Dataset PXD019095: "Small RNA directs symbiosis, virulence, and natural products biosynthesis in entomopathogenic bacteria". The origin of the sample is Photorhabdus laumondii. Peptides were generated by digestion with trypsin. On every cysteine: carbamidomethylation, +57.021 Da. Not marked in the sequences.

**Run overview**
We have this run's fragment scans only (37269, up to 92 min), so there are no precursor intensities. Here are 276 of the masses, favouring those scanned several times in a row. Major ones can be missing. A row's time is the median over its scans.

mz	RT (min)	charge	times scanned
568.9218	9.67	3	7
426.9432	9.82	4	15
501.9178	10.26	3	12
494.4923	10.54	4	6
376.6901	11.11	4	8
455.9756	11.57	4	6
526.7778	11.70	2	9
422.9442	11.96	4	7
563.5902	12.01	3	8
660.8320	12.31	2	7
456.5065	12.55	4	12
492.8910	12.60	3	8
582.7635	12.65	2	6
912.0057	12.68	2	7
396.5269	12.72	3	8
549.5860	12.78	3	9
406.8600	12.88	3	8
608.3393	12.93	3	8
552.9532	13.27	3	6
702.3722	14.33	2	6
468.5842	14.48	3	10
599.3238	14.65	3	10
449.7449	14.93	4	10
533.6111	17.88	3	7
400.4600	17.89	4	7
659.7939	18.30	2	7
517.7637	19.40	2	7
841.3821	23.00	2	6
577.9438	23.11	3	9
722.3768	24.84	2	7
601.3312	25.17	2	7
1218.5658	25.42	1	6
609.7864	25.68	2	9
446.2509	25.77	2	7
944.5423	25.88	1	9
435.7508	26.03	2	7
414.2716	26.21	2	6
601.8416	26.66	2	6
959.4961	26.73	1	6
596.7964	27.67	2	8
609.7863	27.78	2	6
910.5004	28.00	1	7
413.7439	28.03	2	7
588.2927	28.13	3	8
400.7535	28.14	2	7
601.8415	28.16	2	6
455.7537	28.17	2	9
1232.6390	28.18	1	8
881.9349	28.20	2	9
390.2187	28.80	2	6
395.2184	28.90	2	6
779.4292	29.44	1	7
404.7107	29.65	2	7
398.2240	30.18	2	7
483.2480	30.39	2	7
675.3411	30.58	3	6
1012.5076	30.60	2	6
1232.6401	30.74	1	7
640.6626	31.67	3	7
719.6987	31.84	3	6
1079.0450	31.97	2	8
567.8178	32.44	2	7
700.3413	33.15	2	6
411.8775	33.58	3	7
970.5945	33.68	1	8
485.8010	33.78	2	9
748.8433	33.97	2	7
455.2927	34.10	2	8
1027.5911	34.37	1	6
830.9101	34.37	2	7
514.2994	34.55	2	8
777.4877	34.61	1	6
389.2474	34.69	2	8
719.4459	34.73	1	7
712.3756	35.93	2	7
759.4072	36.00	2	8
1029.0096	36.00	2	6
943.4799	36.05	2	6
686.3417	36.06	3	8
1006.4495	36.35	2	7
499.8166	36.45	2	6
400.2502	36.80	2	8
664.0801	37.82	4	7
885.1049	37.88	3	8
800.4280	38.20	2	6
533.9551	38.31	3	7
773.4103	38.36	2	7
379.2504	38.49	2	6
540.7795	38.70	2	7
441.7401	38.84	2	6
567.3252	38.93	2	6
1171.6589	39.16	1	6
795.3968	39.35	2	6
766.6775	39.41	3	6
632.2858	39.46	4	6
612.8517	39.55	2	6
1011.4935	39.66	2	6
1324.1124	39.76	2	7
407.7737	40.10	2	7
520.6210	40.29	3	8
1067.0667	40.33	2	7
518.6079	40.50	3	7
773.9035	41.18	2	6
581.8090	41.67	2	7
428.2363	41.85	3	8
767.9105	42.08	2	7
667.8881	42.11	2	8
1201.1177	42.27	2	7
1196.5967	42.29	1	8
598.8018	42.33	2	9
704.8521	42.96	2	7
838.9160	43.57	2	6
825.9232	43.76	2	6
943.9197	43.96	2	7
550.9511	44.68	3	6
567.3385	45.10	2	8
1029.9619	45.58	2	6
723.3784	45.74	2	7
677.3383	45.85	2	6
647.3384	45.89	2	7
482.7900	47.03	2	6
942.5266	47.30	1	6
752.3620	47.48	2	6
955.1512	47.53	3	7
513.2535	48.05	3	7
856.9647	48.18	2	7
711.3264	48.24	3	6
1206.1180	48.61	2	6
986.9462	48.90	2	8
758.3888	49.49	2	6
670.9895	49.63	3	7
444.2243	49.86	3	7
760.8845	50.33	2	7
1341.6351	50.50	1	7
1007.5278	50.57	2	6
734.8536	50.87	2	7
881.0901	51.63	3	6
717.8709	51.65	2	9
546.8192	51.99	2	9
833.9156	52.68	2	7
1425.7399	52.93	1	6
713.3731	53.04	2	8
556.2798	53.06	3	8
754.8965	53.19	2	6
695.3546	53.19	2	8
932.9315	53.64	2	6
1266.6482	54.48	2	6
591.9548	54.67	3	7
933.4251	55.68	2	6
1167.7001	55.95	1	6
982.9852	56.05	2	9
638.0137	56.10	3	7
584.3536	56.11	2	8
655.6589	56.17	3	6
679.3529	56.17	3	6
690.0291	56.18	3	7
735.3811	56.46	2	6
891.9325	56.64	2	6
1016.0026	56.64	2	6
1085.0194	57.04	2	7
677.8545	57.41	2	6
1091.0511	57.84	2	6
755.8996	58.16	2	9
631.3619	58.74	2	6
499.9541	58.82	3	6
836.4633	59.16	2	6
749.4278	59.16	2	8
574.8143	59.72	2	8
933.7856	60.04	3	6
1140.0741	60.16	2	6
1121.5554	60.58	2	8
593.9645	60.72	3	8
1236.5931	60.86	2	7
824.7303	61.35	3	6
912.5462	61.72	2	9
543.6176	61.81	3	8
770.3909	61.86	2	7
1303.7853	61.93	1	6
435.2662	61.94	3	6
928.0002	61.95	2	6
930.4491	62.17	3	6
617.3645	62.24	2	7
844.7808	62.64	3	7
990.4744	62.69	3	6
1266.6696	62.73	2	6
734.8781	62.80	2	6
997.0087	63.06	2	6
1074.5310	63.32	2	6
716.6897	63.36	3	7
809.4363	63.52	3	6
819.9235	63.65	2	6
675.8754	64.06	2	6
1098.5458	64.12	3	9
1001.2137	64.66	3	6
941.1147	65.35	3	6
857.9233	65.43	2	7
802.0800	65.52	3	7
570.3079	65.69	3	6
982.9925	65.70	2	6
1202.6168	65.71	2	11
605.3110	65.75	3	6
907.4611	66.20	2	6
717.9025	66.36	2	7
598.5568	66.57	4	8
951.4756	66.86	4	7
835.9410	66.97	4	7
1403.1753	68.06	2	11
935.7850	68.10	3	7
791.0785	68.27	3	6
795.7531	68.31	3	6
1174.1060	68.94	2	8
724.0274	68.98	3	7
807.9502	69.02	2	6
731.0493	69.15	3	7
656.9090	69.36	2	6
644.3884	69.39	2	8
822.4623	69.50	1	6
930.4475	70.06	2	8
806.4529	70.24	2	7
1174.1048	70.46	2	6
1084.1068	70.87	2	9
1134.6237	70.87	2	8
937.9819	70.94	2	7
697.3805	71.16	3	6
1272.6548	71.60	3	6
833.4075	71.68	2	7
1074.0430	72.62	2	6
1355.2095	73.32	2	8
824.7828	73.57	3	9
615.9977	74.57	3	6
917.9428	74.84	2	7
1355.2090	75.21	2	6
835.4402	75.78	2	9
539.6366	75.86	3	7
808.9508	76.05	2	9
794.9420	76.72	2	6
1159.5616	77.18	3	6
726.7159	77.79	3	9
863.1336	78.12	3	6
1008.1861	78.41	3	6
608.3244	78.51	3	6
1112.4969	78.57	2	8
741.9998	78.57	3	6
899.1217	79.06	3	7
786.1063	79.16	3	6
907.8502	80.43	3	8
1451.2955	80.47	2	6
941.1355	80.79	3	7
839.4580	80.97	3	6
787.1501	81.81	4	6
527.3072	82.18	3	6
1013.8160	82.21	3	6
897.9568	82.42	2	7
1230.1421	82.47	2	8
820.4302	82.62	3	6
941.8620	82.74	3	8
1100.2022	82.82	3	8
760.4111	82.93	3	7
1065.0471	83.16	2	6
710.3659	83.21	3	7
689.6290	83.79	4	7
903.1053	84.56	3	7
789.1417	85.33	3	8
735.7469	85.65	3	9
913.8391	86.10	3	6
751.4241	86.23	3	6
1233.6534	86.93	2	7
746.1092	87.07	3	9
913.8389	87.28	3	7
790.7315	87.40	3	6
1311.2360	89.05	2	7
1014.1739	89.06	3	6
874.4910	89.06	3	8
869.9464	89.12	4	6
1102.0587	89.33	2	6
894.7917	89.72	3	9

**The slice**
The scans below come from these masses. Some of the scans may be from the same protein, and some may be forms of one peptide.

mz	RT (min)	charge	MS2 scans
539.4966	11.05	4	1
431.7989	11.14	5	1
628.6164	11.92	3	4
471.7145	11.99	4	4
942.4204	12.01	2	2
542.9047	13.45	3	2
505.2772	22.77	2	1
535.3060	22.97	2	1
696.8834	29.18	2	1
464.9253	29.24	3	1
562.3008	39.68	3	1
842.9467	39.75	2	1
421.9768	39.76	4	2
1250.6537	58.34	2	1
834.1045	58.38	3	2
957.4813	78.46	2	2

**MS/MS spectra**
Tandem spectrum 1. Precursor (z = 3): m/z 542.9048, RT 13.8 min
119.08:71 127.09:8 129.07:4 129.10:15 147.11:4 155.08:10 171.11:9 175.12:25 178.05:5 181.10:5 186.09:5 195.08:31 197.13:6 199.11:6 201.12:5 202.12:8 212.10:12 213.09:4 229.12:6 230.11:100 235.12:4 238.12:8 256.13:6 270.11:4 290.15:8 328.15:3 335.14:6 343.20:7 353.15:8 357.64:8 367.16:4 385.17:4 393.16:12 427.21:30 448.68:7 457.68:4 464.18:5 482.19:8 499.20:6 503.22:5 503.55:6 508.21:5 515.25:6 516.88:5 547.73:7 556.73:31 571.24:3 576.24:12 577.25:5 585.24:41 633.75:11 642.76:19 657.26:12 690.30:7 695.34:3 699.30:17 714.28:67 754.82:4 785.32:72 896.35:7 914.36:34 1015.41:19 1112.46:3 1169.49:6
ID: TQLDGPTEAGDDHDR
ID confidence: very strong
Ions assigned: 127.09 (int. GP-CO), 129.07 (int. AG), 155.08 (int. GP), 171.11 (int. PT-CO), 175.12 (y1), 181.10 (int. PT-H2O), 199.11 (int. PT), 201.12 (int. LD-CO), 202.12 (a2), 212.10 (b2-H2O), 213.09 (b2-NH3), 229.12 (int. LD), 230.11 (b2), 238.12 (int. GPT-H2O), 256.13 (int. GPT), 270.11 (int. DGP), 290.15 (y2), 328.15 (int. PTE), 343.20 (b3), 357.64 (y6++), 385.17 (int. GPTE), 393.16 (y7++), 427.21 (y3), 448.68 (y8-H2O++), 457.68 (y8++), 499.20 (y9-H2O++), 508.21 (y9++), 515.25 (b5), 547.73 (y10-H2O++), 556.73 (y10++), 571.24 (int. PTEAGD), 576.24 (y11-H2O++), 585.24 (y11++), 633.75 (y12-H2O++), 642.76 (y12++), 657.26 (y5), 690.30 (y13-H2O++), 695.34 (b7-H2O), 699.30 (y13++), 714.28 (y6), 754.82 (y14-NH3++), 785.32 (y7), 896.35 (y8-H2O), 914.36 (y8), 1015.41 (y9), 1112.46 (y10), 1169.49 (y11)

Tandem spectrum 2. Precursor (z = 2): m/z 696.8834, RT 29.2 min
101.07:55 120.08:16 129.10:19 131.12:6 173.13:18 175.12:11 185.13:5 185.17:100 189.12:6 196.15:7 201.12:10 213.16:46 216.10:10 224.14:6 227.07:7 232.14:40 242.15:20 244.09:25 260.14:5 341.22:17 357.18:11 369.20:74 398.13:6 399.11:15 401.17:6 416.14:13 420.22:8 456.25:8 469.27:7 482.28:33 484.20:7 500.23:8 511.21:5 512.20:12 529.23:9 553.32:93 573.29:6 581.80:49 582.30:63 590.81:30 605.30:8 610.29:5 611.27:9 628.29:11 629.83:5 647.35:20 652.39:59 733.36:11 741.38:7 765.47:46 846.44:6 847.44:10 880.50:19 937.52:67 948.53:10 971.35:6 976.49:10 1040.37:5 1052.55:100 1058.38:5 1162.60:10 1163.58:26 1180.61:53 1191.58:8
ID: VLQDGDLVAIHGR
ID confidence: very strong
Ions assigned: 101.07 (Q immonium), 175.12 (y1), 185.13 (int. AI), 185.17 (a2), 213.16 (b2), 216.10 (int. QD-CO), 232.14 (y2), 242.15 (int. LQ), 244.09 (int. QD), 341.22 (b3), 357.18 (int. LQD), 369.20 (y3), 401.17 (int. DGDL), 416.14 (int. QDGD), 456.25 (b4), 469.27 (y9++), 482.28 (y4), 553.32 (y5), 581.80 (y11-H2O++), 582.30 (y11-NH3++), 590.81 (y11++), 610.29 (b6-H2O), 611.27 (b6-NH3), 628.29 (b6), 647.35 (y12++), 652.39 (y6), 741.38 (b7), 765.47 (y7), 880.50 (y8), 937.52 (y9), 1052.55 (y10), 1162.60 (y11-H2O), 1163.58 (y11-NH3), 1180.61 (y11)

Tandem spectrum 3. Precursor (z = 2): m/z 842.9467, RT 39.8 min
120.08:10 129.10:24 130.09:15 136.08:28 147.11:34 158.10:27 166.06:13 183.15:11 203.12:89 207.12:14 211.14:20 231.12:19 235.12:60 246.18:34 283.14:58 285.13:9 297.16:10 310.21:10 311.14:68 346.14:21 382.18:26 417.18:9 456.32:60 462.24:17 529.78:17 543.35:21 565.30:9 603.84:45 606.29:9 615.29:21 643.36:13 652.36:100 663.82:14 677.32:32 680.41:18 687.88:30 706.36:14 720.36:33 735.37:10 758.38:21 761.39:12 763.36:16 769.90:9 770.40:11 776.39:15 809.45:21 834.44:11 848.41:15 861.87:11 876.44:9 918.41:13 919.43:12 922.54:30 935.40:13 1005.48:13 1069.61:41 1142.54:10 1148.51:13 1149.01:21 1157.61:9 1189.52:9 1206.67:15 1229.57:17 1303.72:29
ID: YFAPHFIEHSPLVK
ID confidence: very strong
Ions assigned: 120.08 (F immonium), 129.10 (y1-H2O), 130.09 (y1-NH3), 136.08 (Y immonium), 147.11 (y1), 183.15 (int. PL-CO), 207.12 (int. PH-CO), 211.14 (int. PL), 235.12 (int. PH), 246.18 (y2), 283.14 (a2), 285.13 (int. HF), 310.21 (int. PLV), 311.14 (b2), 382.18 (b3), 456.32 (y4), 543.35 (y5), 603.84 (y10++), 606.29 (b10-H2O++), 615.29 (b10++), 643.36 (y11-H2O++), 652.36 (y11++), 663.82 (b11++), 680.41 (y6), 687.88 (y12++), 720.36 (b12++), 735.37 (a6), 763.36 (b6), 809.45 (y7), 876.44 (b7), 922.54 (y8), 1005.48 (b8), 1069.61 (y9), 1142.54 (b9), 1206.67 (y10), 1229.57 (b10), 1303.72 (y11)
Likely interfering peptide: MVDALQFHEEHGDVCPAQWEK (3+, m/z 842.71): 231.12 (b2), 346.14 (b3), 417.18 (b4), 462.24 (y3), 758.38 (y6), 918.41 (y7), 1189.52 (y10)

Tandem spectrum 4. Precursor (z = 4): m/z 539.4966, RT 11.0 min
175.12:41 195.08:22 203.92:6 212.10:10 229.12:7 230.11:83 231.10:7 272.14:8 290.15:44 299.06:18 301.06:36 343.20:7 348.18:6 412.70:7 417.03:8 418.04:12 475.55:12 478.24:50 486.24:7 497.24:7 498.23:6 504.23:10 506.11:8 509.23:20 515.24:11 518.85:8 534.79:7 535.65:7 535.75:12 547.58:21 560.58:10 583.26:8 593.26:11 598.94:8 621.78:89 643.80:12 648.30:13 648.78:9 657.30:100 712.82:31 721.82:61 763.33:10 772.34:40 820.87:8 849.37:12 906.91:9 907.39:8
Against scan 1, the neutral mass is about 528.26 Da heavier. The peaks in common include scan 1's b2, b3, b5 and y1. Moved by the same mass, divided by the ion's charge: that scan's y6++ to 621.78 (y10++ here), y7++ to 657.30 (y11++ here), y8++ to 721.82 (y12++ here), y9++ to 772.34 (y13++ here), y10++ to 820.87 (y14++ here).
ID: TQLDGPTEAGDDHDREKN(deam)R
ID confidence: strong
Ions assigned: 175.12 (y1), 212.10 (b2-H2O), 229.12 (int. LD), 230.11 (b2), 231.10 (int. TE), 272.14 (y2-H2O), 290.15 (y2), 343.20 (b3), 478.24 (y7++), 497.24 (b5-H2O), 498.23 (b5-NH3), 515.24 (b5), 535.75 (y8++), 547.58 (y14+++), 593.26 (y9++), 621.78 (y10++), 648.30 (y11-H2O++), 648.78 (y11-NH3++), 657.30 (y11++), 712.82 (y12-H2O++), 721.82 (y12++), 763.33 (y13-H2O++), 772.34 (y13++), 820.87 (y14++), 849.37 (y15++)

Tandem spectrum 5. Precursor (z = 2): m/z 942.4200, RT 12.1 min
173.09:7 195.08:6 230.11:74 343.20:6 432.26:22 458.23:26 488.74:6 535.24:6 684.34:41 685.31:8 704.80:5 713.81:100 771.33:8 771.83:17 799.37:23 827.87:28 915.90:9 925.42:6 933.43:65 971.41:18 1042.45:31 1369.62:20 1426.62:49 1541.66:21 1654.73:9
Compared with scan 1, the neutral mass is about 257.13 Da heavier. Recurring here: scan 1's b2 and b3. Shifted by that mass, divided by the ion's charge: that scan's y1 to 432.26 (y3 here), y3 to 684.34 (y5 here), y6 to 971.41 (y8 here), y7 to 1042.45 (y9 here), y10++ to 685.31 (y12++ here).
ID: TQLDGPTEAGDDHDREK
ID confidence: very strong
Ions assigned: 230.11 (b2), 343.20 (b3), 432.26 (y3), 458.23 (b4), 684.34 (y5), 685.31 (y12++), 704.80 (y13-H2O++), 713.81 (y13++), 771.33 (y14++), 799.37 (y6), 827.87 (y15++), 933.43 (precursor-H2O++), 971.41 (y8), 1042.45 (y9), 1426.62 (y13), 1541.66 (y14), 1654.73 (y15)

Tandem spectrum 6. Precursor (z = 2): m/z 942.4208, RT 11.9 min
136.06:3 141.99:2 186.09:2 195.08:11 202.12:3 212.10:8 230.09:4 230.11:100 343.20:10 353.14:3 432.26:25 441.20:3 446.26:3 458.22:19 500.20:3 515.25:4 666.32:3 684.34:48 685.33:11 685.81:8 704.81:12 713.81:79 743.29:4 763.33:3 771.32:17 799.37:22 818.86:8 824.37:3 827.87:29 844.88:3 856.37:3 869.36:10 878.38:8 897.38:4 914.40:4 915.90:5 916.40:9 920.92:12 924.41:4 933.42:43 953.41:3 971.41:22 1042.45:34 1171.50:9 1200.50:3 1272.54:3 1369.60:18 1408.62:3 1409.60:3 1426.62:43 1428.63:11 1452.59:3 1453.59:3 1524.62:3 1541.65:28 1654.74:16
The same precursor as scan 5 and at about the same time. Shared peaks include scan 5's y8, y9, y13, y13++, y14, y14++, y15 and y15++.
ID: TQLDGPTEAGDDHDREK
ID confidence: very strong
Ions assigned: 202.12 (a2), 212.10 (b2-H2O), 230.11 (b2), 343.20 (b3), 432.26 (y3), 458.22 (b4), 515.25 (b5), 684.34 (y5), 704.81 (y13-H2O++), 713.81 (y13++), 771.32 (y14++), 799.37 (y6), 818.86 (y15-H2O++), 824.37 (b8-H2O), 827.87 (y15++), 869.36 (b16++), 914.40 (y7), 933.42 (precursor-H2O++), 971.41 (y8), 1042.45 (y9), 1171.50 (y10), 1200.50 (b12), 1272.54 (y11), 1369.60 (y12), 1408.62 (y13-H2O), 1409.60 (y13-NH3), 1426.62 (y13), 1452.59 (b14), 1453.59 (b14 iso1), 1524.62 (y14-NH3), 1541.65 (y14), 1654.74 (y15)

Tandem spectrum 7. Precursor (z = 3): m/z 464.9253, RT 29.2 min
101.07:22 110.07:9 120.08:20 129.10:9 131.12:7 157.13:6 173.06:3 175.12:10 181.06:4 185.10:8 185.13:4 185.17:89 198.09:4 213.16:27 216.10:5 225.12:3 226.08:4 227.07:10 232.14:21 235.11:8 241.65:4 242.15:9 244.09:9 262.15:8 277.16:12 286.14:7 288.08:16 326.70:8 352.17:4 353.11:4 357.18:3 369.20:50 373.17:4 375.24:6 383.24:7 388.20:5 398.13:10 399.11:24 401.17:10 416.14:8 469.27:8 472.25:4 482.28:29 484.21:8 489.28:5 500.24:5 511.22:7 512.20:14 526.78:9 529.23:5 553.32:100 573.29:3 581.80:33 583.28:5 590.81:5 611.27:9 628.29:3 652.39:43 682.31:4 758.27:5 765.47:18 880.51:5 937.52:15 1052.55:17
The same neutral mass as scan 2, in a different charge state and at about the same time. Shared peaks include scan 2's y5, y6, y7, y8, y9, y9++, y10 and y11++.
ID: VLQDGDLVAIHGR
ID confidence: very strong
Ions assigned: 101.07 (Q immonium), 110.07 (H immonium), 157.13 (int. AI-CO), 173.06 (int. DG), 175.12 (y1), 185.10 (y3++), 185.13 (int. AI), 185.17 (a2), 213.16 (b2), 216.10 (int. QD-CO), 232.14 (y2), 241.65 (y4++), 242.15 (int. LQ), 244.09 (int. QD), 277.16 (y5++), 286.14 (int. GDL), 288.08 (int. DGD), 326.70 (y6++), 352.17 (y3-NH3), 357.18 (int. LQD), 369.20 (y3), 383.24 (y7++), 401.17 (int. DGDL), 416.14 (int. QDGD), 469.27 (y9++), 482.28 (y4), 526.78 (y10++), 553.32 (y5), 581.80 (y11-H2O++), 590.81 (y11++), 611.27 (b6-NH3), 628.29 (b6), 652.39 (y6), 765.47 (y7), 880.51 (y8), 937.52 (y9), 1052.55 (y10)

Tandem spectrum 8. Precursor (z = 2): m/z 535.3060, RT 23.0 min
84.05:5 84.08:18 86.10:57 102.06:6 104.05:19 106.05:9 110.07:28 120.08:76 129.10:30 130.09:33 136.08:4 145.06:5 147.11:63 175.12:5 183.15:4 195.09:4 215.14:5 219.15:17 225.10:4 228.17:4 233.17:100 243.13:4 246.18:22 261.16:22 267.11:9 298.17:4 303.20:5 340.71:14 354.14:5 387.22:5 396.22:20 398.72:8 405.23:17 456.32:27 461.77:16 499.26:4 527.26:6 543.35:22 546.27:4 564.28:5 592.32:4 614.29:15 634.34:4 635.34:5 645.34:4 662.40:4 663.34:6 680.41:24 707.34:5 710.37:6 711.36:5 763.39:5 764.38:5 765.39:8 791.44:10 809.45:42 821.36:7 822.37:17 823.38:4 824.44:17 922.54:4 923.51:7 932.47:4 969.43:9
Compared with scan 3, this peptide measures about 615.28 Da lighter. Shared peaks include that scan's y1, y2, y4, y5, y6, y7 and y8. Moved by the same mass: scan 3's b7 to 261.16 (b2 here), b9 to 527.26 (b4 here), b10 to 614.29 (b5 here).
ID: FIEHSPLVK
ID confidence: very strong
Ions assigned: 84.05 (E-H2O immonium), 84.08 (K-NH3 immonium), 86.10 (L/I immonium), 102.06 (E immonium), 110.07 (H immonium), 120.08 (F immonium), 129.10 (y1-H2O), 130.09 (y1-NH3), 147.11 (y1), 215.14 (int. IE-CO), 225.10 (int. HS), 228.17 (y2-H2O), 233.17 (a2), 243.13 (int. IE), 246.18 (y2), 261.16 (b2), 267.11 (int. EH), 298.17 (int. SPL), 340.71 (y6++), 354.14 (int. EHS), 396.22 (y7-H2O++), 405.23 (y7++), 456.32 (y4), 461.77 (y8++), 499.26 (a4), 527.26 (b4), 543.35 (y5), 614.29 (b5), 662.40 (y6-H2O), 680.41 (y6), 791.44 (y7-H2O), 809.45 (y7), 824.44 (b7), 922.54 (y8), 923.51 (b8)

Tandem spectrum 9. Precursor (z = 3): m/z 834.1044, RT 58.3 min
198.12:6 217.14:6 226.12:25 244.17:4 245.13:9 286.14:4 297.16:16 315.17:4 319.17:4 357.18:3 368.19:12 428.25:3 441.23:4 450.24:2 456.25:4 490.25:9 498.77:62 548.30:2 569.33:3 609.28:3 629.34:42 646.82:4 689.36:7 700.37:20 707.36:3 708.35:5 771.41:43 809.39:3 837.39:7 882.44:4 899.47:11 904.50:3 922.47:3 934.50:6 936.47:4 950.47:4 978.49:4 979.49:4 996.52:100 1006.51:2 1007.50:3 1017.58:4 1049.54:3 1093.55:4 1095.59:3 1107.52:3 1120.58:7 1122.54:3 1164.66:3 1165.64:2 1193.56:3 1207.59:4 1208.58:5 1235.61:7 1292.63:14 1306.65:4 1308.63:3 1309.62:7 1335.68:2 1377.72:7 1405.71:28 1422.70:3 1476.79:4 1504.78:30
ID: VADGLIVEHWDGLVPQAAPNVSGR
ID confidence: very strong
Ions assigned: 198.12 (int. PQ-CO), 226.12 (int. PQ), 286.14 (b3), 297.16 (int. PQA), 315.17 (y6++), 319.17 (y3), 357.18 (int. ADGL), 368.19 (int. PQAA), 428.25 (a5), 441.23 (y9-H2O++), 450.24 (y9++), 456.25 (b5), 490.25 (y10-NH3++), 498.77 (y10++), 548.30 (y11++), 569.33 (b6), 629.34 (y6), 646.82 (b12++), 700.37 (y7), 771.41 (y8), 882.44 (y9-NH3), 899.47 (y9), 934.50 (b9), 979.49 (y10-NH3), 996.52 (y10), 1095.59 (y11), 1120.58 (b10), 1235.61 (b11), 1292.63 (b12), 1377.72 (a13), 1405.71 (b13), 1476.79 (a14), 1504.78 (b14)

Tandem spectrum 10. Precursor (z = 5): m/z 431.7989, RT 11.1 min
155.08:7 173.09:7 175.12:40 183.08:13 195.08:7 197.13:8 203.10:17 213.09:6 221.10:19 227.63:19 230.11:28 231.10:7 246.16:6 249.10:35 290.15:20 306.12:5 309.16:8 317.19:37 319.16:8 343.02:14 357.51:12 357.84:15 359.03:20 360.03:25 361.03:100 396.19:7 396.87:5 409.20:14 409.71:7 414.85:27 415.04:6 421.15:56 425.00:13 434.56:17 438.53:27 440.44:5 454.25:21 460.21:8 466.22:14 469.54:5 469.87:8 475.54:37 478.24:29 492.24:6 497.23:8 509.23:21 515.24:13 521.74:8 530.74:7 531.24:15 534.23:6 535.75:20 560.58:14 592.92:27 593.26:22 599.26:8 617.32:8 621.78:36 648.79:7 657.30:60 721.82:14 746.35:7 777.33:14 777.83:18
The same neutral mass as scan 4, in a different charge state and at about the same time. Recurring here: scan 4's y1, y2, y7++, y8++, y9++, y10++, y11++ and y12++.
ID: TQLDGPTEAGDDHDREKN(deam)R
ID confidence: very strong
Ions assigned: 175.12 (y1), 213.09 (b2-NH3), 230.11 (b2), 290.15 (y2), 319.16 (y7+++), 357.51 (y8+++), 357.84 (y8+++ iso1), 409.20 (int. HDR), 409.71 (y6++), 414.85 (y10+++), 438.53 (y11+++), 478.24 (y7++), 497.23 (b5-H2O), 515.24 (b5), 535.75 (y8++), 593.26 (y9++), 621.78 (y10++), 648.79 (y11-NH3++), 657.30 (y11++), 721.82 (y12++)

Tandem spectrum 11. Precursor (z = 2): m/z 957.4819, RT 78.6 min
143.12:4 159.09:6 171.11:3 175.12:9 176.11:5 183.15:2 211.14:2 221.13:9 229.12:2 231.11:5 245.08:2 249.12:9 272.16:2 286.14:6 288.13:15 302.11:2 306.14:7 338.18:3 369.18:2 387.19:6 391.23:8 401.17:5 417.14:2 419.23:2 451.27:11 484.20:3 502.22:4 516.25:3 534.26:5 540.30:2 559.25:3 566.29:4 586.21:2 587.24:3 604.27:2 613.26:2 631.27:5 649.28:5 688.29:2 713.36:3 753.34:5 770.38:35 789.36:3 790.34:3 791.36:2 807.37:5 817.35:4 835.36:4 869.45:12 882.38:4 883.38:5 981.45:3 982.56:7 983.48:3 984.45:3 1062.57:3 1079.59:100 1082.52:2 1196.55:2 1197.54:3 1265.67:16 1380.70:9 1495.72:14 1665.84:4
ID: FTGLDDWPLVGFDLYR
ID confidence: strong
Ions assigned: 143.12 (int. GL-CO), 159.09 (W immonium), 171.11 (int. GL), 175.12 (y1), 183.15 (int. PL-CO), 211.14 (int. PL), 221.13 (a2), 229.12 (int. LD), 231.11 (b2-H2O), 249.12 (b2), 272.16 (int. TGL), 288.13 (b3-H2O), 302.11 (int. DW), 306.14 (b3), 338.18 (y2), 387.19 (int. TGLD), 391.23 (a4), 401.17 (int. GLDD), 417.14 (int. DDW), 419.23 (b4), 451.27 (y3), 516.25 (b5-H2O), 534.26 (b5), 540.30 (y9++), 566.29 (y4), 631.27 (b6-H2O), 649.28 (b6), 713.36 (y5), 770.38 (y6), 807.37 (a7), 817.35 (b7-H2O), 835.36 (b7), 869.45 (y7), 1062.57 (y9-NH3), 1079.59 (y9), 1265.67 (y10), 1380.70 (y11), 1495.72 (y12), 1665.84 (y14)
Likely interfering peptide: EGVITVEEGTGLEDELDVVEGMQFDR (3+, m/z 956.11): 286.14 (b3), 753.34 (y6), 882.38 (y7), 981.45 (y8)

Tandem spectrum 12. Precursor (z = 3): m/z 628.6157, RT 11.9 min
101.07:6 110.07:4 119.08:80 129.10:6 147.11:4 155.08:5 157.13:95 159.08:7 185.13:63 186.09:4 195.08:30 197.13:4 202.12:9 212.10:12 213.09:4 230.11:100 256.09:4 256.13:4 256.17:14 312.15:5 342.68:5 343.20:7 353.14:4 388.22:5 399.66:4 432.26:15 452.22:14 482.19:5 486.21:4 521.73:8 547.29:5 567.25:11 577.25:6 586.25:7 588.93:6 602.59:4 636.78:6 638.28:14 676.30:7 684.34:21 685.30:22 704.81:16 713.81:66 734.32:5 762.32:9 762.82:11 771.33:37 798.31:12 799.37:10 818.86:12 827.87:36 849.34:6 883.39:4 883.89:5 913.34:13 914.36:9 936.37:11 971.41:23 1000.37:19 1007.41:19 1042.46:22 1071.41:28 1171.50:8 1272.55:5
Same neutral mass as scan 5, at another charge and at about the same time. The peaks in common include scan 5's y5, y6, y8, y9, y12++, y13++, y14++ and y15++.
ID: TQLDGPTEAGDDHDREK
ID confidence: very strong
Ions assigned: 101.07 (Q immonium), 110.07 (H immonium), 129.10 (y1-H2O), 147.11 (y1), 155.08 (int. GP), 202.12 (a2), 212.10 (b2-H2O), 213.09 (b2-NH3), 230.11 (b2), 256.13 (int. GPT), 342.68 (y5++), 343.20 (b3), 432.26 (y3), 486.21 (y8++), 521.73 (y9++), 547.29 (y4), 577.25 (y10-H2O++), 586.25 (y10++), 636.78 (y11++), 676.30 (y12-H2O++), 684.34 (y5), 685.30 (y12++), 704.81 (y13-H2O++), 713.81 (y13++), 762.32 (y14-H2O++), 762.82 (y14-NH3++), 771.33 (y14++), 799.37 (y6), 818.86 (y15-H2O++), 827.87 (y15++), 883.39 (y16-NH3++), 883.89 (y16-NH3++ iso1), 971.41 (y8), 1042.46 (y9), 1171.50 (y10), 1272.55 (y11)
Likely interfering peptide: AIASDCADGM(ox)TK (2+, m/z 628.27): 185.13 (b2), 256.17 (b3), 452.22 (y4), 567.25 (y5), 638.28 (y6), 798.31 (y7), 913.34 (y8), 1000.37 (y9), 1071.41 (y10)

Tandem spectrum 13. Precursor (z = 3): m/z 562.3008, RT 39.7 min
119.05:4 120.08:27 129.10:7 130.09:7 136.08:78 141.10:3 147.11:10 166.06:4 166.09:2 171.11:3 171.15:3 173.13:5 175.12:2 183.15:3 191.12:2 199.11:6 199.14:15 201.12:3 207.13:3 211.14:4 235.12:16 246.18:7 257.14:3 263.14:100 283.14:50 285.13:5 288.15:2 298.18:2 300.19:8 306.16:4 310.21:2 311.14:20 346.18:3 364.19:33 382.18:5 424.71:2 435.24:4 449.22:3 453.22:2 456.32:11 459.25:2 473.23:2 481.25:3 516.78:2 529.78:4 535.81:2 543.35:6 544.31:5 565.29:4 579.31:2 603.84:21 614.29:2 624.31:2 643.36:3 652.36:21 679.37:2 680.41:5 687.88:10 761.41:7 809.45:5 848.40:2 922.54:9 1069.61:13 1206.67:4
The same neutral mass as scan 3, in a different charge state and at about the same time. Recurring here: that scan's y6, y7, y8, y9, y10, y10++, y11++ and y12++.
ID: YFAPHFIEHSPLVK
ID confidence: very strong
Ions assigned: 120.08 (F immonium), 129.10 (y1-H2O), 130.09 (y1-NH3), 136.08 (Y immonium), 147.11 (y1), 183.15 (int. PL-CO), 207.13 (int. PH-CO), 211.14 (int. PL), 235.12 (int. PH), 246.18 (y2), 257.14 (int. HF-CO), 283.14 (a2), 285.13 (int. HF), 298.18 (int. SPL), 306.16 (int. APH), 310.21 (int. PLV), 311.14 (b2), 382.18 (int. PHF), 435.24 (y11+++), 453.22 (int. FAPH), 456.32 (y4), 543.35 (y5), 603.84 (y10++), 624.31 (int. PHFIE), 643.36 (y11-H2O++), 652.36 (y11++), 679.37 (y12-NH3++), 680.41 (y6), 687.88 (y12++), 761.41 (y13++), 809.45 (y7), 922.54 (y8), 1069.61 (y9), 1206.67 (y10)

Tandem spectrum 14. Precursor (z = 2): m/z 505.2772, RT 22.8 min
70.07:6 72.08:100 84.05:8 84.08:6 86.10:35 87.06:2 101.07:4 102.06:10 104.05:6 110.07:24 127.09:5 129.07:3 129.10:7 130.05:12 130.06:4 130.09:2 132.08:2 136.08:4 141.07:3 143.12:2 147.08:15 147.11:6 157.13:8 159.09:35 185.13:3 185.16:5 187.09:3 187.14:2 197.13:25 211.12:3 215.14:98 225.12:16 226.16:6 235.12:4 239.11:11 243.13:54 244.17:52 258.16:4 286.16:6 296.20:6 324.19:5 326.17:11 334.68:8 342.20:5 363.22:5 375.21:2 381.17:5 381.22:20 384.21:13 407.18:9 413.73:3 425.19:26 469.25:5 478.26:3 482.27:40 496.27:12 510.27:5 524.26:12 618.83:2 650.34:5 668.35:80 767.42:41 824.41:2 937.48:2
ID: ELVWTHPK
ID confidence: very strong
Ions assigned: 70.07 (P immonium), 72.08 (V immonium), 84.05 (E-H2O immonium), 84.08 (K-NH3 immonium), 86.10 (L/I immonium), 102.06 (a1), 110.07 (H immonium), 129.10 (y1-H2O), 130.09 (y1-NH3), 147.11 (y1), 159.09 (W immonium), 211.12 (int. TH-CO), 215.14 (a2), 225.12 (b2-H2O), 226.16 (y2-H2O), 235.12 (int. HP), 239.11 (int. TH), 243.13 (b2), 244.17 (y2), 258.16 (int. VW-CO), 286.16 (int. VW), 324.19 (b3-H2O), 326.17 (y5-NH3++), 334.68 (y5++), 342.20 (b3), 363.22 (y3-H2O), 375.21 (y6-H2O++), 381.22 (y3), 384.21 (y6++), 407.18 (int. WTH-H2O), 425.19 (int. WTH), 482.27 (y4), 496.27 (precursor-H2O++), 510.27 (b4-H2O), 524.26 (int. VWTH), 650.34 (y5-H2O), 668.35 (y5), 767.42 (y6)

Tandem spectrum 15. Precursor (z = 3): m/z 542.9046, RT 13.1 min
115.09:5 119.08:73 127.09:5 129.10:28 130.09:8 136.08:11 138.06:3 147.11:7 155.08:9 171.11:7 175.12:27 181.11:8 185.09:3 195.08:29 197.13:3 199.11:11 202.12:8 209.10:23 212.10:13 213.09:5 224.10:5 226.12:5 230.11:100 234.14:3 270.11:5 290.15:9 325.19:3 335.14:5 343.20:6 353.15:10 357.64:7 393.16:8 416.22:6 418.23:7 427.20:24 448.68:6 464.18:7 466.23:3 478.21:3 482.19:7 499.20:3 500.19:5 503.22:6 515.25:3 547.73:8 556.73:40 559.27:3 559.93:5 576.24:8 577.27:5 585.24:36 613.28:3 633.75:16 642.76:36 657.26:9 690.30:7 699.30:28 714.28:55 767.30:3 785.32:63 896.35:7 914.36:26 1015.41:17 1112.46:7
Same precursor as scan 1. Recurring here: scan 1's y7++, y8, y9, y10, y10++, y11++, y12++ and y13++.
ID: TQLDGPTEAGDDHDR
ID confidence: very strong
Ions assigned: 127.09 (int. GP-CO), 155.08 (int. GP), 171.11 (int. PT-CO), 175.12 (y1), 199.11 (int. PT), 202.12 (a2), 212.10 (b2-H2O), 213.09 (b2-NH3), 230.11 (b2), 270.11 (int. DGP), 290.15 (y2), 325.19 (b3-H2O), 343.20 (b3), 357.64 (y6++), 393.16 (y7++), 427.20 (y3), 448.68 (y8-H2O++), 499.20 (y9-H2O++), 515.25 (b5), 547.73 (y10-H2O++), 556.73 (y10++), 576.24 (y11-H2O++), 585.24 (y11++), 633.75 (y12-H2O++), 642.76 (y12++), 657.26 (y5), 690.30 (y13-H2O++), 699.30 (y13++), 714.28 (y6), 767.30 (y7-H2O), 785.32 (y7), 896.35 (y8-H2O), 914.36 (y8), 1015.41 (y9), 1112.46 (y10)

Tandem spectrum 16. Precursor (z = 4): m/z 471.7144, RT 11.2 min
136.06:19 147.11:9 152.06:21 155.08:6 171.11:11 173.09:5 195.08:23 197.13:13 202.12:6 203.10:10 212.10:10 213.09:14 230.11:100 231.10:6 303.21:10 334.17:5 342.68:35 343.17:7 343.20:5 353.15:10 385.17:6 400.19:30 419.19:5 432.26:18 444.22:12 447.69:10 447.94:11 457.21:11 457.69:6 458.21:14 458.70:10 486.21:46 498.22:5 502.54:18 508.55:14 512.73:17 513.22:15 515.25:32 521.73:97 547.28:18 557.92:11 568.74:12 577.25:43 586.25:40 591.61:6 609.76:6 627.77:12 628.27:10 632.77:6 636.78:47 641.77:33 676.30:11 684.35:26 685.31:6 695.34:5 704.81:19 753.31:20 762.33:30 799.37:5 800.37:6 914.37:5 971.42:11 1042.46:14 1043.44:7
Same neutral mass as scan 6, in a different charge state. Recurring here: scan 6's b2, b3, b5, y3, y5, y6, y8 and y9.
ID: TQLDGPTEAGDDHDREK
ID confidence: very strong
Ions assigned: 147.11 (y1), 155.08 (int. GP), 202.12 (a2), 203.10 (int. TE-CO), 212.10 (b2-H2O), 213.09 (b2-NH3), 230.11 (b2), 231.10 (int. TE), 342.68 (y5++), 343.20 (b3), 385.17 (int. GPTE), 400.19 (y6++), 432.26 (y3), 457.21 (y12+++), 486.21 (y8++), 498.22 (b5-NH3), 512.73 (y9-H2O++), 513.22 (y9-NH3++), 515.25 (b5), 521.73 (y9++), 547.28 (y4), 577.25 (y10-H2O++), 586.25 (y10++), 627.77 (y11-H2O++), 628.27 (y11-NH3++), 636.78 (y11++), 676.30 (y12-H2O++), 684.35 (y5), 685.31 (y12++), 695.34 (b7-H2O), 704.81 (y13-H2O++), 762.33 (y14-H2O++), 799.37 (y6), 971.42 (y8), 1042.46 (y9)

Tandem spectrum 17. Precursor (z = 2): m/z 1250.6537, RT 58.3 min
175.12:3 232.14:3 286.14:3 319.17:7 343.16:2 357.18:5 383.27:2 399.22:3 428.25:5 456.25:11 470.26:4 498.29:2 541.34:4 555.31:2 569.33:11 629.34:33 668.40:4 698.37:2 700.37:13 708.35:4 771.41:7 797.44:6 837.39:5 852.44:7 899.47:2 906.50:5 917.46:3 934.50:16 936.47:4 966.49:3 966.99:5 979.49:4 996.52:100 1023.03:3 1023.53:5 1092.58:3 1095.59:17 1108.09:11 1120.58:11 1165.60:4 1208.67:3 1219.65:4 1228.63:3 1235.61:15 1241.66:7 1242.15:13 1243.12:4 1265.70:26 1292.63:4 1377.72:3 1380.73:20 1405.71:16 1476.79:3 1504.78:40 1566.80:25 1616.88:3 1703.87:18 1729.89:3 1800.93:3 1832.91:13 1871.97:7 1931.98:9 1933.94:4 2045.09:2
The same neutral mass as scan 9, at another charge and at about the same time. The peaks in common include that scan's b14, y3, y6, y7, y8, y9, y10 and y11.
ID: VADGLIVEHWDGLVPQAAPNVSGR
ID confidence: very strong
Ions assigned: 175.12 (y1), 232.14 (y2), 286.14 (b3), 319.17 (y3), 343.16 (b4), 357.18 (int. ADGL), 383.27 (int. GLIV), 399.22 (int. DGLI), 428.25 (a5), 456.25 (b5), 541.34 (a6), 569.33 (b6), 629.34 (y6), 668.40 (b7), 700.37 (y7), 771.41 (y8), 797.44 (b8), 852.44 (y16++), 899.47 (y9), 906.50 (a9), 934.50 (b9), 966.49 (y18++), 966.99 (y18++ iso1), 979.49 (y10-NH3), 996.52 (y10), 1023.03 (y19++), 1023.53 (y19++ iso1), 1092.58 (a10), 1095.59 (y11), 1108.09 (y21++), 1120.58 (b10), 1165.60 (y22++), 1208.67 (y12), 1235.61 (b11), 1242.15 (precursor-NH3++), 1265.70 (y13), 1292.63 (b12), 1377.72 (a13), 1380.73 (y14), 1405.71 (b13), 1476.79 (a14), 1504.78 (b14), 1566.80 (y15), 1703.87 (y16), 1729.89 (b16), 1800.93 (b17), 1832.91 (y17), 1871.97 (b18), 1931.98 (y18)

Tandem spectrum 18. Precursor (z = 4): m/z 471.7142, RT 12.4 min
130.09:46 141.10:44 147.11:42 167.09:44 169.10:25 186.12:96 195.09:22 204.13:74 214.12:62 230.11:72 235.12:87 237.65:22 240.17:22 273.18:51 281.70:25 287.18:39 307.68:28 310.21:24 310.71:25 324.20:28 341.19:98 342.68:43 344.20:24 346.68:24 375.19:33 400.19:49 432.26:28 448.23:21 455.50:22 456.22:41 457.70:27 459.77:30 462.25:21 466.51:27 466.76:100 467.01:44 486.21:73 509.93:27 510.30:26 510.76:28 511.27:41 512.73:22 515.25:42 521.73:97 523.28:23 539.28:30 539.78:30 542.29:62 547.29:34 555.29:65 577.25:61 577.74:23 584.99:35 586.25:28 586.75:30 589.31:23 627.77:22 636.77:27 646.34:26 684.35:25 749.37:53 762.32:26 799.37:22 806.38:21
Same neutral mass as scan 6, in a different charge state. The peaks in common include scan 6's b2, b5, y3, y5 and y6.
ID: TQLDGPTEAGDDHDREK
ID confidence: very strong
Ions assigned: 130.09 (y1-NH3), 147.11 (y1), 230.11 (b2), 342.68 (y5++), 400.19 (y6++), 432.26 (y3), 457.70 (y7++), 486.21 (y8++), 512.73 (y9-H2O++), 515.25 (b5), 521.73 (y9++), 547.29 (y4), 577.25 (y10-H2O++), 577.74 (y10-NH3++), 586.25 (y10++), 586.75 (y10++ iso1), 627.77 (y11-H2O++), 636.77 (y11++), 684.35 (y5), 762.32 (y14-H2O++), 799.37 (y6)

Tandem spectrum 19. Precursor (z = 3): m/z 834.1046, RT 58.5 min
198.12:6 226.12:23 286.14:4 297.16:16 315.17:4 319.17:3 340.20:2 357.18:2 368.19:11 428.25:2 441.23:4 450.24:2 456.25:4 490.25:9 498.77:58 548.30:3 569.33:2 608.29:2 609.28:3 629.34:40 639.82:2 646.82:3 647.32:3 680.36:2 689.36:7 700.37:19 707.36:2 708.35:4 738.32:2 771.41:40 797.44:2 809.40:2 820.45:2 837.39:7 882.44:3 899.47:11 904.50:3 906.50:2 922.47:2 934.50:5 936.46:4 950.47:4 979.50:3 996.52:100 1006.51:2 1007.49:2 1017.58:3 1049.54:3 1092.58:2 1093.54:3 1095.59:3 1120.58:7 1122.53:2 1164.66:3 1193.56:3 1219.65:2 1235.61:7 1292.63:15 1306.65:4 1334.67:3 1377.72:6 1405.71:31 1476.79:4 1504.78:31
Same precursor as scan 9 and at about the same time. Shared peaks include that scan's y7, y8, y9, y9++, y10, y10++, y11 and y11++.
ID: VADGLIVEHWDGLVPQAAPNVSGR
ID confidence: very strong
Ions assigned: 198.12 (int. PQ-CO), 226.12 (int. PQ), 286.14 (b3), 297.16 (int. PQA), 315.17 (y6++), 319.17 (y3), 357.18 (int. ADGL), 368.19 (int. PQAA), 428.25 (a5), 441.23 (y9-H2O++), 450.24 (y9++), 456.25 (b5), 490.25 (y10-NH3++), 498.77 (y10++), 548.30 (y11++), 569.33 (b6), 629.34 (y6), 646.82 (b12++), 647.32 (b12++ iso1), 700.37 (y7), 771.41 (y8), 797.44 (b8), 882.44 (y9-NH3), 899.47 (y9), 906.50 (a9), 934.50 (b9), 979.50 (y10-NH3), 996.52 (y10), 1092.58 (a10), 1095.59 (y11), 1120.58 (b10), 1235.61 (b11), 1292.63 (b12), 1377.72 (a13), 1405.71 (b13), 1476.79 (a14), 1504.78 (b14)

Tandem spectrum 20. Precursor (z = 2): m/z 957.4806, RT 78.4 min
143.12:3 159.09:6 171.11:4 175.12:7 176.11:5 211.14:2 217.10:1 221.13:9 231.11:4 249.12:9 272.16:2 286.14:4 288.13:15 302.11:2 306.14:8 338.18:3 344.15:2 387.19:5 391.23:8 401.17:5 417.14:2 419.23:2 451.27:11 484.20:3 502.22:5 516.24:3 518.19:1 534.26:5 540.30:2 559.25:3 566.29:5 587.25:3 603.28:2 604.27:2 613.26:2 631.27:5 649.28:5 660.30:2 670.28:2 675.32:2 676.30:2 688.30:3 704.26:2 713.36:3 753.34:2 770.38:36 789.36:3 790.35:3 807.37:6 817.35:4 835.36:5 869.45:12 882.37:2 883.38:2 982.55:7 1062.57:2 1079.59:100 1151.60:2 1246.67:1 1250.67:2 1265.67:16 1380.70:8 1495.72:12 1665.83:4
Same precursor as scan 11 and at about the same time. The peaks in common include that scan's y6, y7, y9, y9++, y10, y11, y12 and y14.
ID: FTGLDDWPLVGFDLYR
ID confidence: very strong
Ions assigned: 143.12 (int. GL-CO), 159.09 (W immonium), 171.11 (int. GL), 175.12 (y1), 211.14 (int. PL), 221.13 (a2), 231.11 (b2-H2O), 249.12 (b2), 272.16 (int. TGL), 286.14 (int. GLD), 288.13 (b3-H2O), 302.11 (int. DW), 306.14 (b3), 338.18 (y2), 344.15 (int. LDD), 387.19 (int. TGLD), 391.23 (a4), 401.17 (int. GLDD), 417.14 (int. DDW), 419.23 (b4), 451.27 (y3), 516.24 (b5-H2O), 534.26 (b5), 540.30 (y9++), 566.29 (y4), 631.27 (b6-H2O), 649.28 (b6), 713.36 (y5), 770.38 (y6), 807.37 (a7), 817.35 (b7-H2O), 835.36 (b7), 869.45 (y7), 1062.57 (y9-NH3), 1079.59 (y9), 1265.67 (y10), 1380.70 (y11), 1495.72 (y12), 1665.83 (y14)

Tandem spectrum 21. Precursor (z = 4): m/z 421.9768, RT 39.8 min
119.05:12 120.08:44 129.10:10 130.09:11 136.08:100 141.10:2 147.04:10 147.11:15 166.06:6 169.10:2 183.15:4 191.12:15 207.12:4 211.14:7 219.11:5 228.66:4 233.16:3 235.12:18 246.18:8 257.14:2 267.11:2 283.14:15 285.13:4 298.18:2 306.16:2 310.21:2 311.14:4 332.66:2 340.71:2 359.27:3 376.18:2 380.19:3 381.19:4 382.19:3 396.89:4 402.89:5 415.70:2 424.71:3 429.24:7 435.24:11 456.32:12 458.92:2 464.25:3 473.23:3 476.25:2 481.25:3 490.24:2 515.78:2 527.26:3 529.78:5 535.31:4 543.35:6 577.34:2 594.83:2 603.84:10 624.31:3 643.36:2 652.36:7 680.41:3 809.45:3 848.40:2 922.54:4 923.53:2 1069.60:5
The same neutral mass as scan 3, in a different charge state and at about the same time. Shared peaks include that scan's y4, y5, y6, y7, y8, y9, y10++ and y11++.
ID: YFAPHFIEHSPLVK
ID confidence: very strong
Ions assigned: 120.08 (F immonium), 129.10 (y1-H2O), 130.09 (y1-NH3), 136.08 (Y immonium), 141.10 (int. AP-CO), 147.11 (y1), 169.10 (int. AP), 183.15 (int. PL-CO), 191.12 (int. FA-CO), 207.12 (int. PH-CO), 211.14 (int. PL), 219.11 (int. FA), 228.66 (y4++), 235.12 (int. PH), 246.18 (y2), 257.14 (int. HF-CO), 267.11 (int. EH), 283.14 (a2), 285.13 (int. HF), 298.18 (int. SPL), 306.16 (int. APH), 310.21 (int. PLV), 311.14 (b2), 340.71 (y6++), 359.27 (y3), 380.19 (int. IEH), 382.19 (int. PHF), 402.89 (y10+++), 435.24 (y11+++), 456.32 (y4), 458.92 (y12+++), 527.26 (int. HFIE), 535.31 (y9++), 543.35 (y5), 594.83 (y10-H2O++), 603.84 (y10++), 624.31 (int. PHFIE), 643.36 (y11-H2O++), 652.36 (y11++), 680.41 (y6), 809.45 (y7), 922.54 (y8), 923.53 (y8 iso1), 1069.60 (y9)

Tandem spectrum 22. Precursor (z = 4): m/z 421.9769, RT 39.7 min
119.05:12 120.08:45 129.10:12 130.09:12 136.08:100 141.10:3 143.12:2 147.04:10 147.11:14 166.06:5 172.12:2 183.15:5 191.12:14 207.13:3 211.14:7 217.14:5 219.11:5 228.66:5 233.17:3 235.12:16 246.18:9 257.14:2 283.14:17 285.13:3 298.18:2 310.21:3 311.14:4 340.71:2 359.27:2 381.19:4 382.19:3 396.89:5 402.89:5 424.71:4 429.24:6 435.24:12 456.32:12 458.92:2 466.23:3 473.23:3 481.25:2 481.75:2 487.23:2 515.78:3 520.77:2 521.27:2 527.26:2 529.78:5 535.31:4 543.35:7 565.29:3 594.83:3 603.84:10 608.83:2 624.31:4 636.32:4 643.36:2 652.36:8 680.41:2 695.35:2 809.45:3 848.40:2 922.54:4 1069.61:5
The same neutral mass as scan 3, at another charge and at about the same time. The peaks in common include that scan's y4, y5, y6, y7, y8, y9, y10++ and y11++.
ID: YFAPHFIEHSPLVK
ID confidence: very strong
Ions assigned: 120.08 (F immonium), 129.10 (y1-H2O), 130.09 (y1-NH3), 136.08 (Y immonium), 147.11 (y1), 183.15 (int. PL-CO), 191.12 (int. FA-CO), 207.13 (int. PH-CO), 211.14 (int. PL), 219.11 (int. FA), 228.66 (y4++), 235.12 (int. PH), 246.18 (y2), 257.14 (int. HF-CO), 283.14 (a2), 285.13 (int. HF), 298.18 (int. SPL), 310.21 (int. PLV), 311.14 (b2), 340.71 (y6++), 359.27 (y3), 382.19 (int. PHF), 402.89 (y10+++), 435.24 (y11+++), 456.32 (y4), 458.92 (y12+++), 527.26 (int. HFIE), 535.31 (y9++), 543.35 (y5), 594.83 (y10-H2O++), 603.84 (y10++), 624.31 (int. PHFIE), 643.36 (y11-H2O++), 652.36 (y11++), 680.41 (y6), 809.45 (y7), 922.54 (y8), 1069.61 (y9)

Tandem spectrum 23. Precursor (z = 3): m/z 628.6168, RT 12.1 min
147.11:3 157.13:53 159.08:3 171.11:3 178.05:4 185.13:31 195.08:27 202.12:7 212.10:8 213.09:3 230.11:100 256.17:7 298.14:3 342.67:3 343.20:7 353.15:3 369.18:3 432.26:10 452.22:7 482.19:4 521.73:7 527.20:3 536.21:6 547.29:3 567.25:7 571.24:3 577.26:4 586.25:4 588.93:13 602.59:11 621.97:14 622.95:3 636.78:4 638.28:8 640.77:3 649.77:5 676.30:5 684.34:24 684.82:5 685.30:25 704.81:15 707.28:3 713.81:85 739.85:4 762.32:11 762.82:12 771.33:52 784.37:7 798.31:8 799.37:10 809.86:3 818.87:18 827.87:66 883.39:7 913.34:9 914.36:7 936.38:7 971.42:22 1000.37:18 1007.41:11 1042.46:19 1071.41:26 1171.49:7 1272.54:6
Same neutral mass as scan 16, at another charge. The peaks in common include that scan's y5++, y6, y8, y9, y9++, y10++, y11++ and y12++.
ID: TQLDGPTEAGDDHDREK
ID confidence: very strong
Ions assigned: 147.11 (y1), 202.12 (a2), 212.10 (b2-H2O), 213.09 (b2-NH3), 230.11 (b2), 342.67 (y5++), 343.20 (b3), 432.26 (y3), 521.73 (y9++), 547.29 (y4), 571.24 (int. PTEAGD), 586.25 (y10++), 622.95 (precursor-NH3+++), 636.78 (y11++), 676.30 (y12-H2O++), 684.34 (y5), 685.30 (y12++), 704.81 (y13-H2O++), 713.81 (y13++), 762.32 (y14-H2O++), 762.82 (y14-NH3++), 771.33 (y14++), 799.37 (y6), 818.87 (y15-H2O++), 827.87 (y15++), 883.39 (y16-NH3++), 971.42 (y8), 1042.46 (y9), 1171.49 (y10), 1272.54 (y11)
Likely interfering peptide: AIASDCADGM(ox)TK (2+, m/z 628.27): 185.13 (b2), 256.17 (b3), 452.22 (y4), 567.25 (y5), 638.28 (y6), 798.31 (y7), 913.34 (y8), 1000.37 (y9), 1071.41 (y10)

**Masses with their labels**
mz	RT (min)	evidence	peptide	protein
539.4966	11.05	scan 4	TQLDGPTEAGDDHDREKN(deam)R	Polyketide cyclase (A0A6L9JJG7)
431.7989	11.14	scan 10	TQLDGPTEAGDDHDREKN(deam)R	Polyketide cyclase (A0A6L9JJG7)
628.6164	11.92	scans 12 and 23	TQLDGPTEAGDDHDREK	Polyketide cyclase (A0A6L9JJG7)
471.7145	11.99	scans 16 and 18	TQLDGPTEAGDDHDREK	Polyketide cyclase (A0A6L9JJG7)
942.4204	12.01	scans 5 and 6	TQLDGPTEAGDDHDREK	Polyketide cyclase (A0A6L9JJG7)
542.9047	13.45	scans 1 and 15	TQLDGPTEAGDDHDR	Polyketide cyclase (A0A6L9JJG7)
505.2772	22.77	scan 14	ELVWTHPK	Polyketide cyclase (A0A6L9JJG7)
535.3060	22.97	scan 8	FIEHSPLVK	Polyketide cyclase (A0A6L9JJG7)
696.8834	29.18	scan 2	VLQDGDLVAIHGR	Polyketide cyclase (A0A6L9JJG7)
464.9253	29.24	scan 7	VLQDGDLVAIHGR	Polyketide cyclase (A0A6L9JJG7)
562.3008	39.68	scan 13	YFAPHFIEHSPLVK	Polyketide cyclase (A0A6L9JJG7)
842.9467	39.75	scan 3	YFAPHFIEHSPLVK	Polyketide cyclase (A0A6L9JJG7)
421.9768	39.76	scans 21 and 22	YFAPHFIEHSPLVK	Polyketide cyclase (A0A6L9JJG7)
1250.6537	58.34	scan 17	VADGLIVEHWDGLVPQAAPNVSGR	Polyketide cyclase (A0A6L9JJG7)
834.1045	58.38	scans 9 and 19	VADGLIVEHWDGLVPQAAPNVSGR	Polyketide cyclase (A0A6L9JJG7)
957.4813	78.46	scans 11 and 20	FTGLDDWPLVGFDLYR	Polyketide cyclase (A0A6L9JJG7)

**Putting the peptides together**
- Scans 1, 2, 3, 4, 5, 6, 7, 8, 9, 10, 11, 12, 13, 14, 15, 16, 17, 18, 19, 20, 21, 22 and 23: 9 peptides of Polyketide cyclase (GPY51_03975, A0A6L9JJG7). These scans cover residues 30-43, 51-58 and 66-137 of its 257 residues.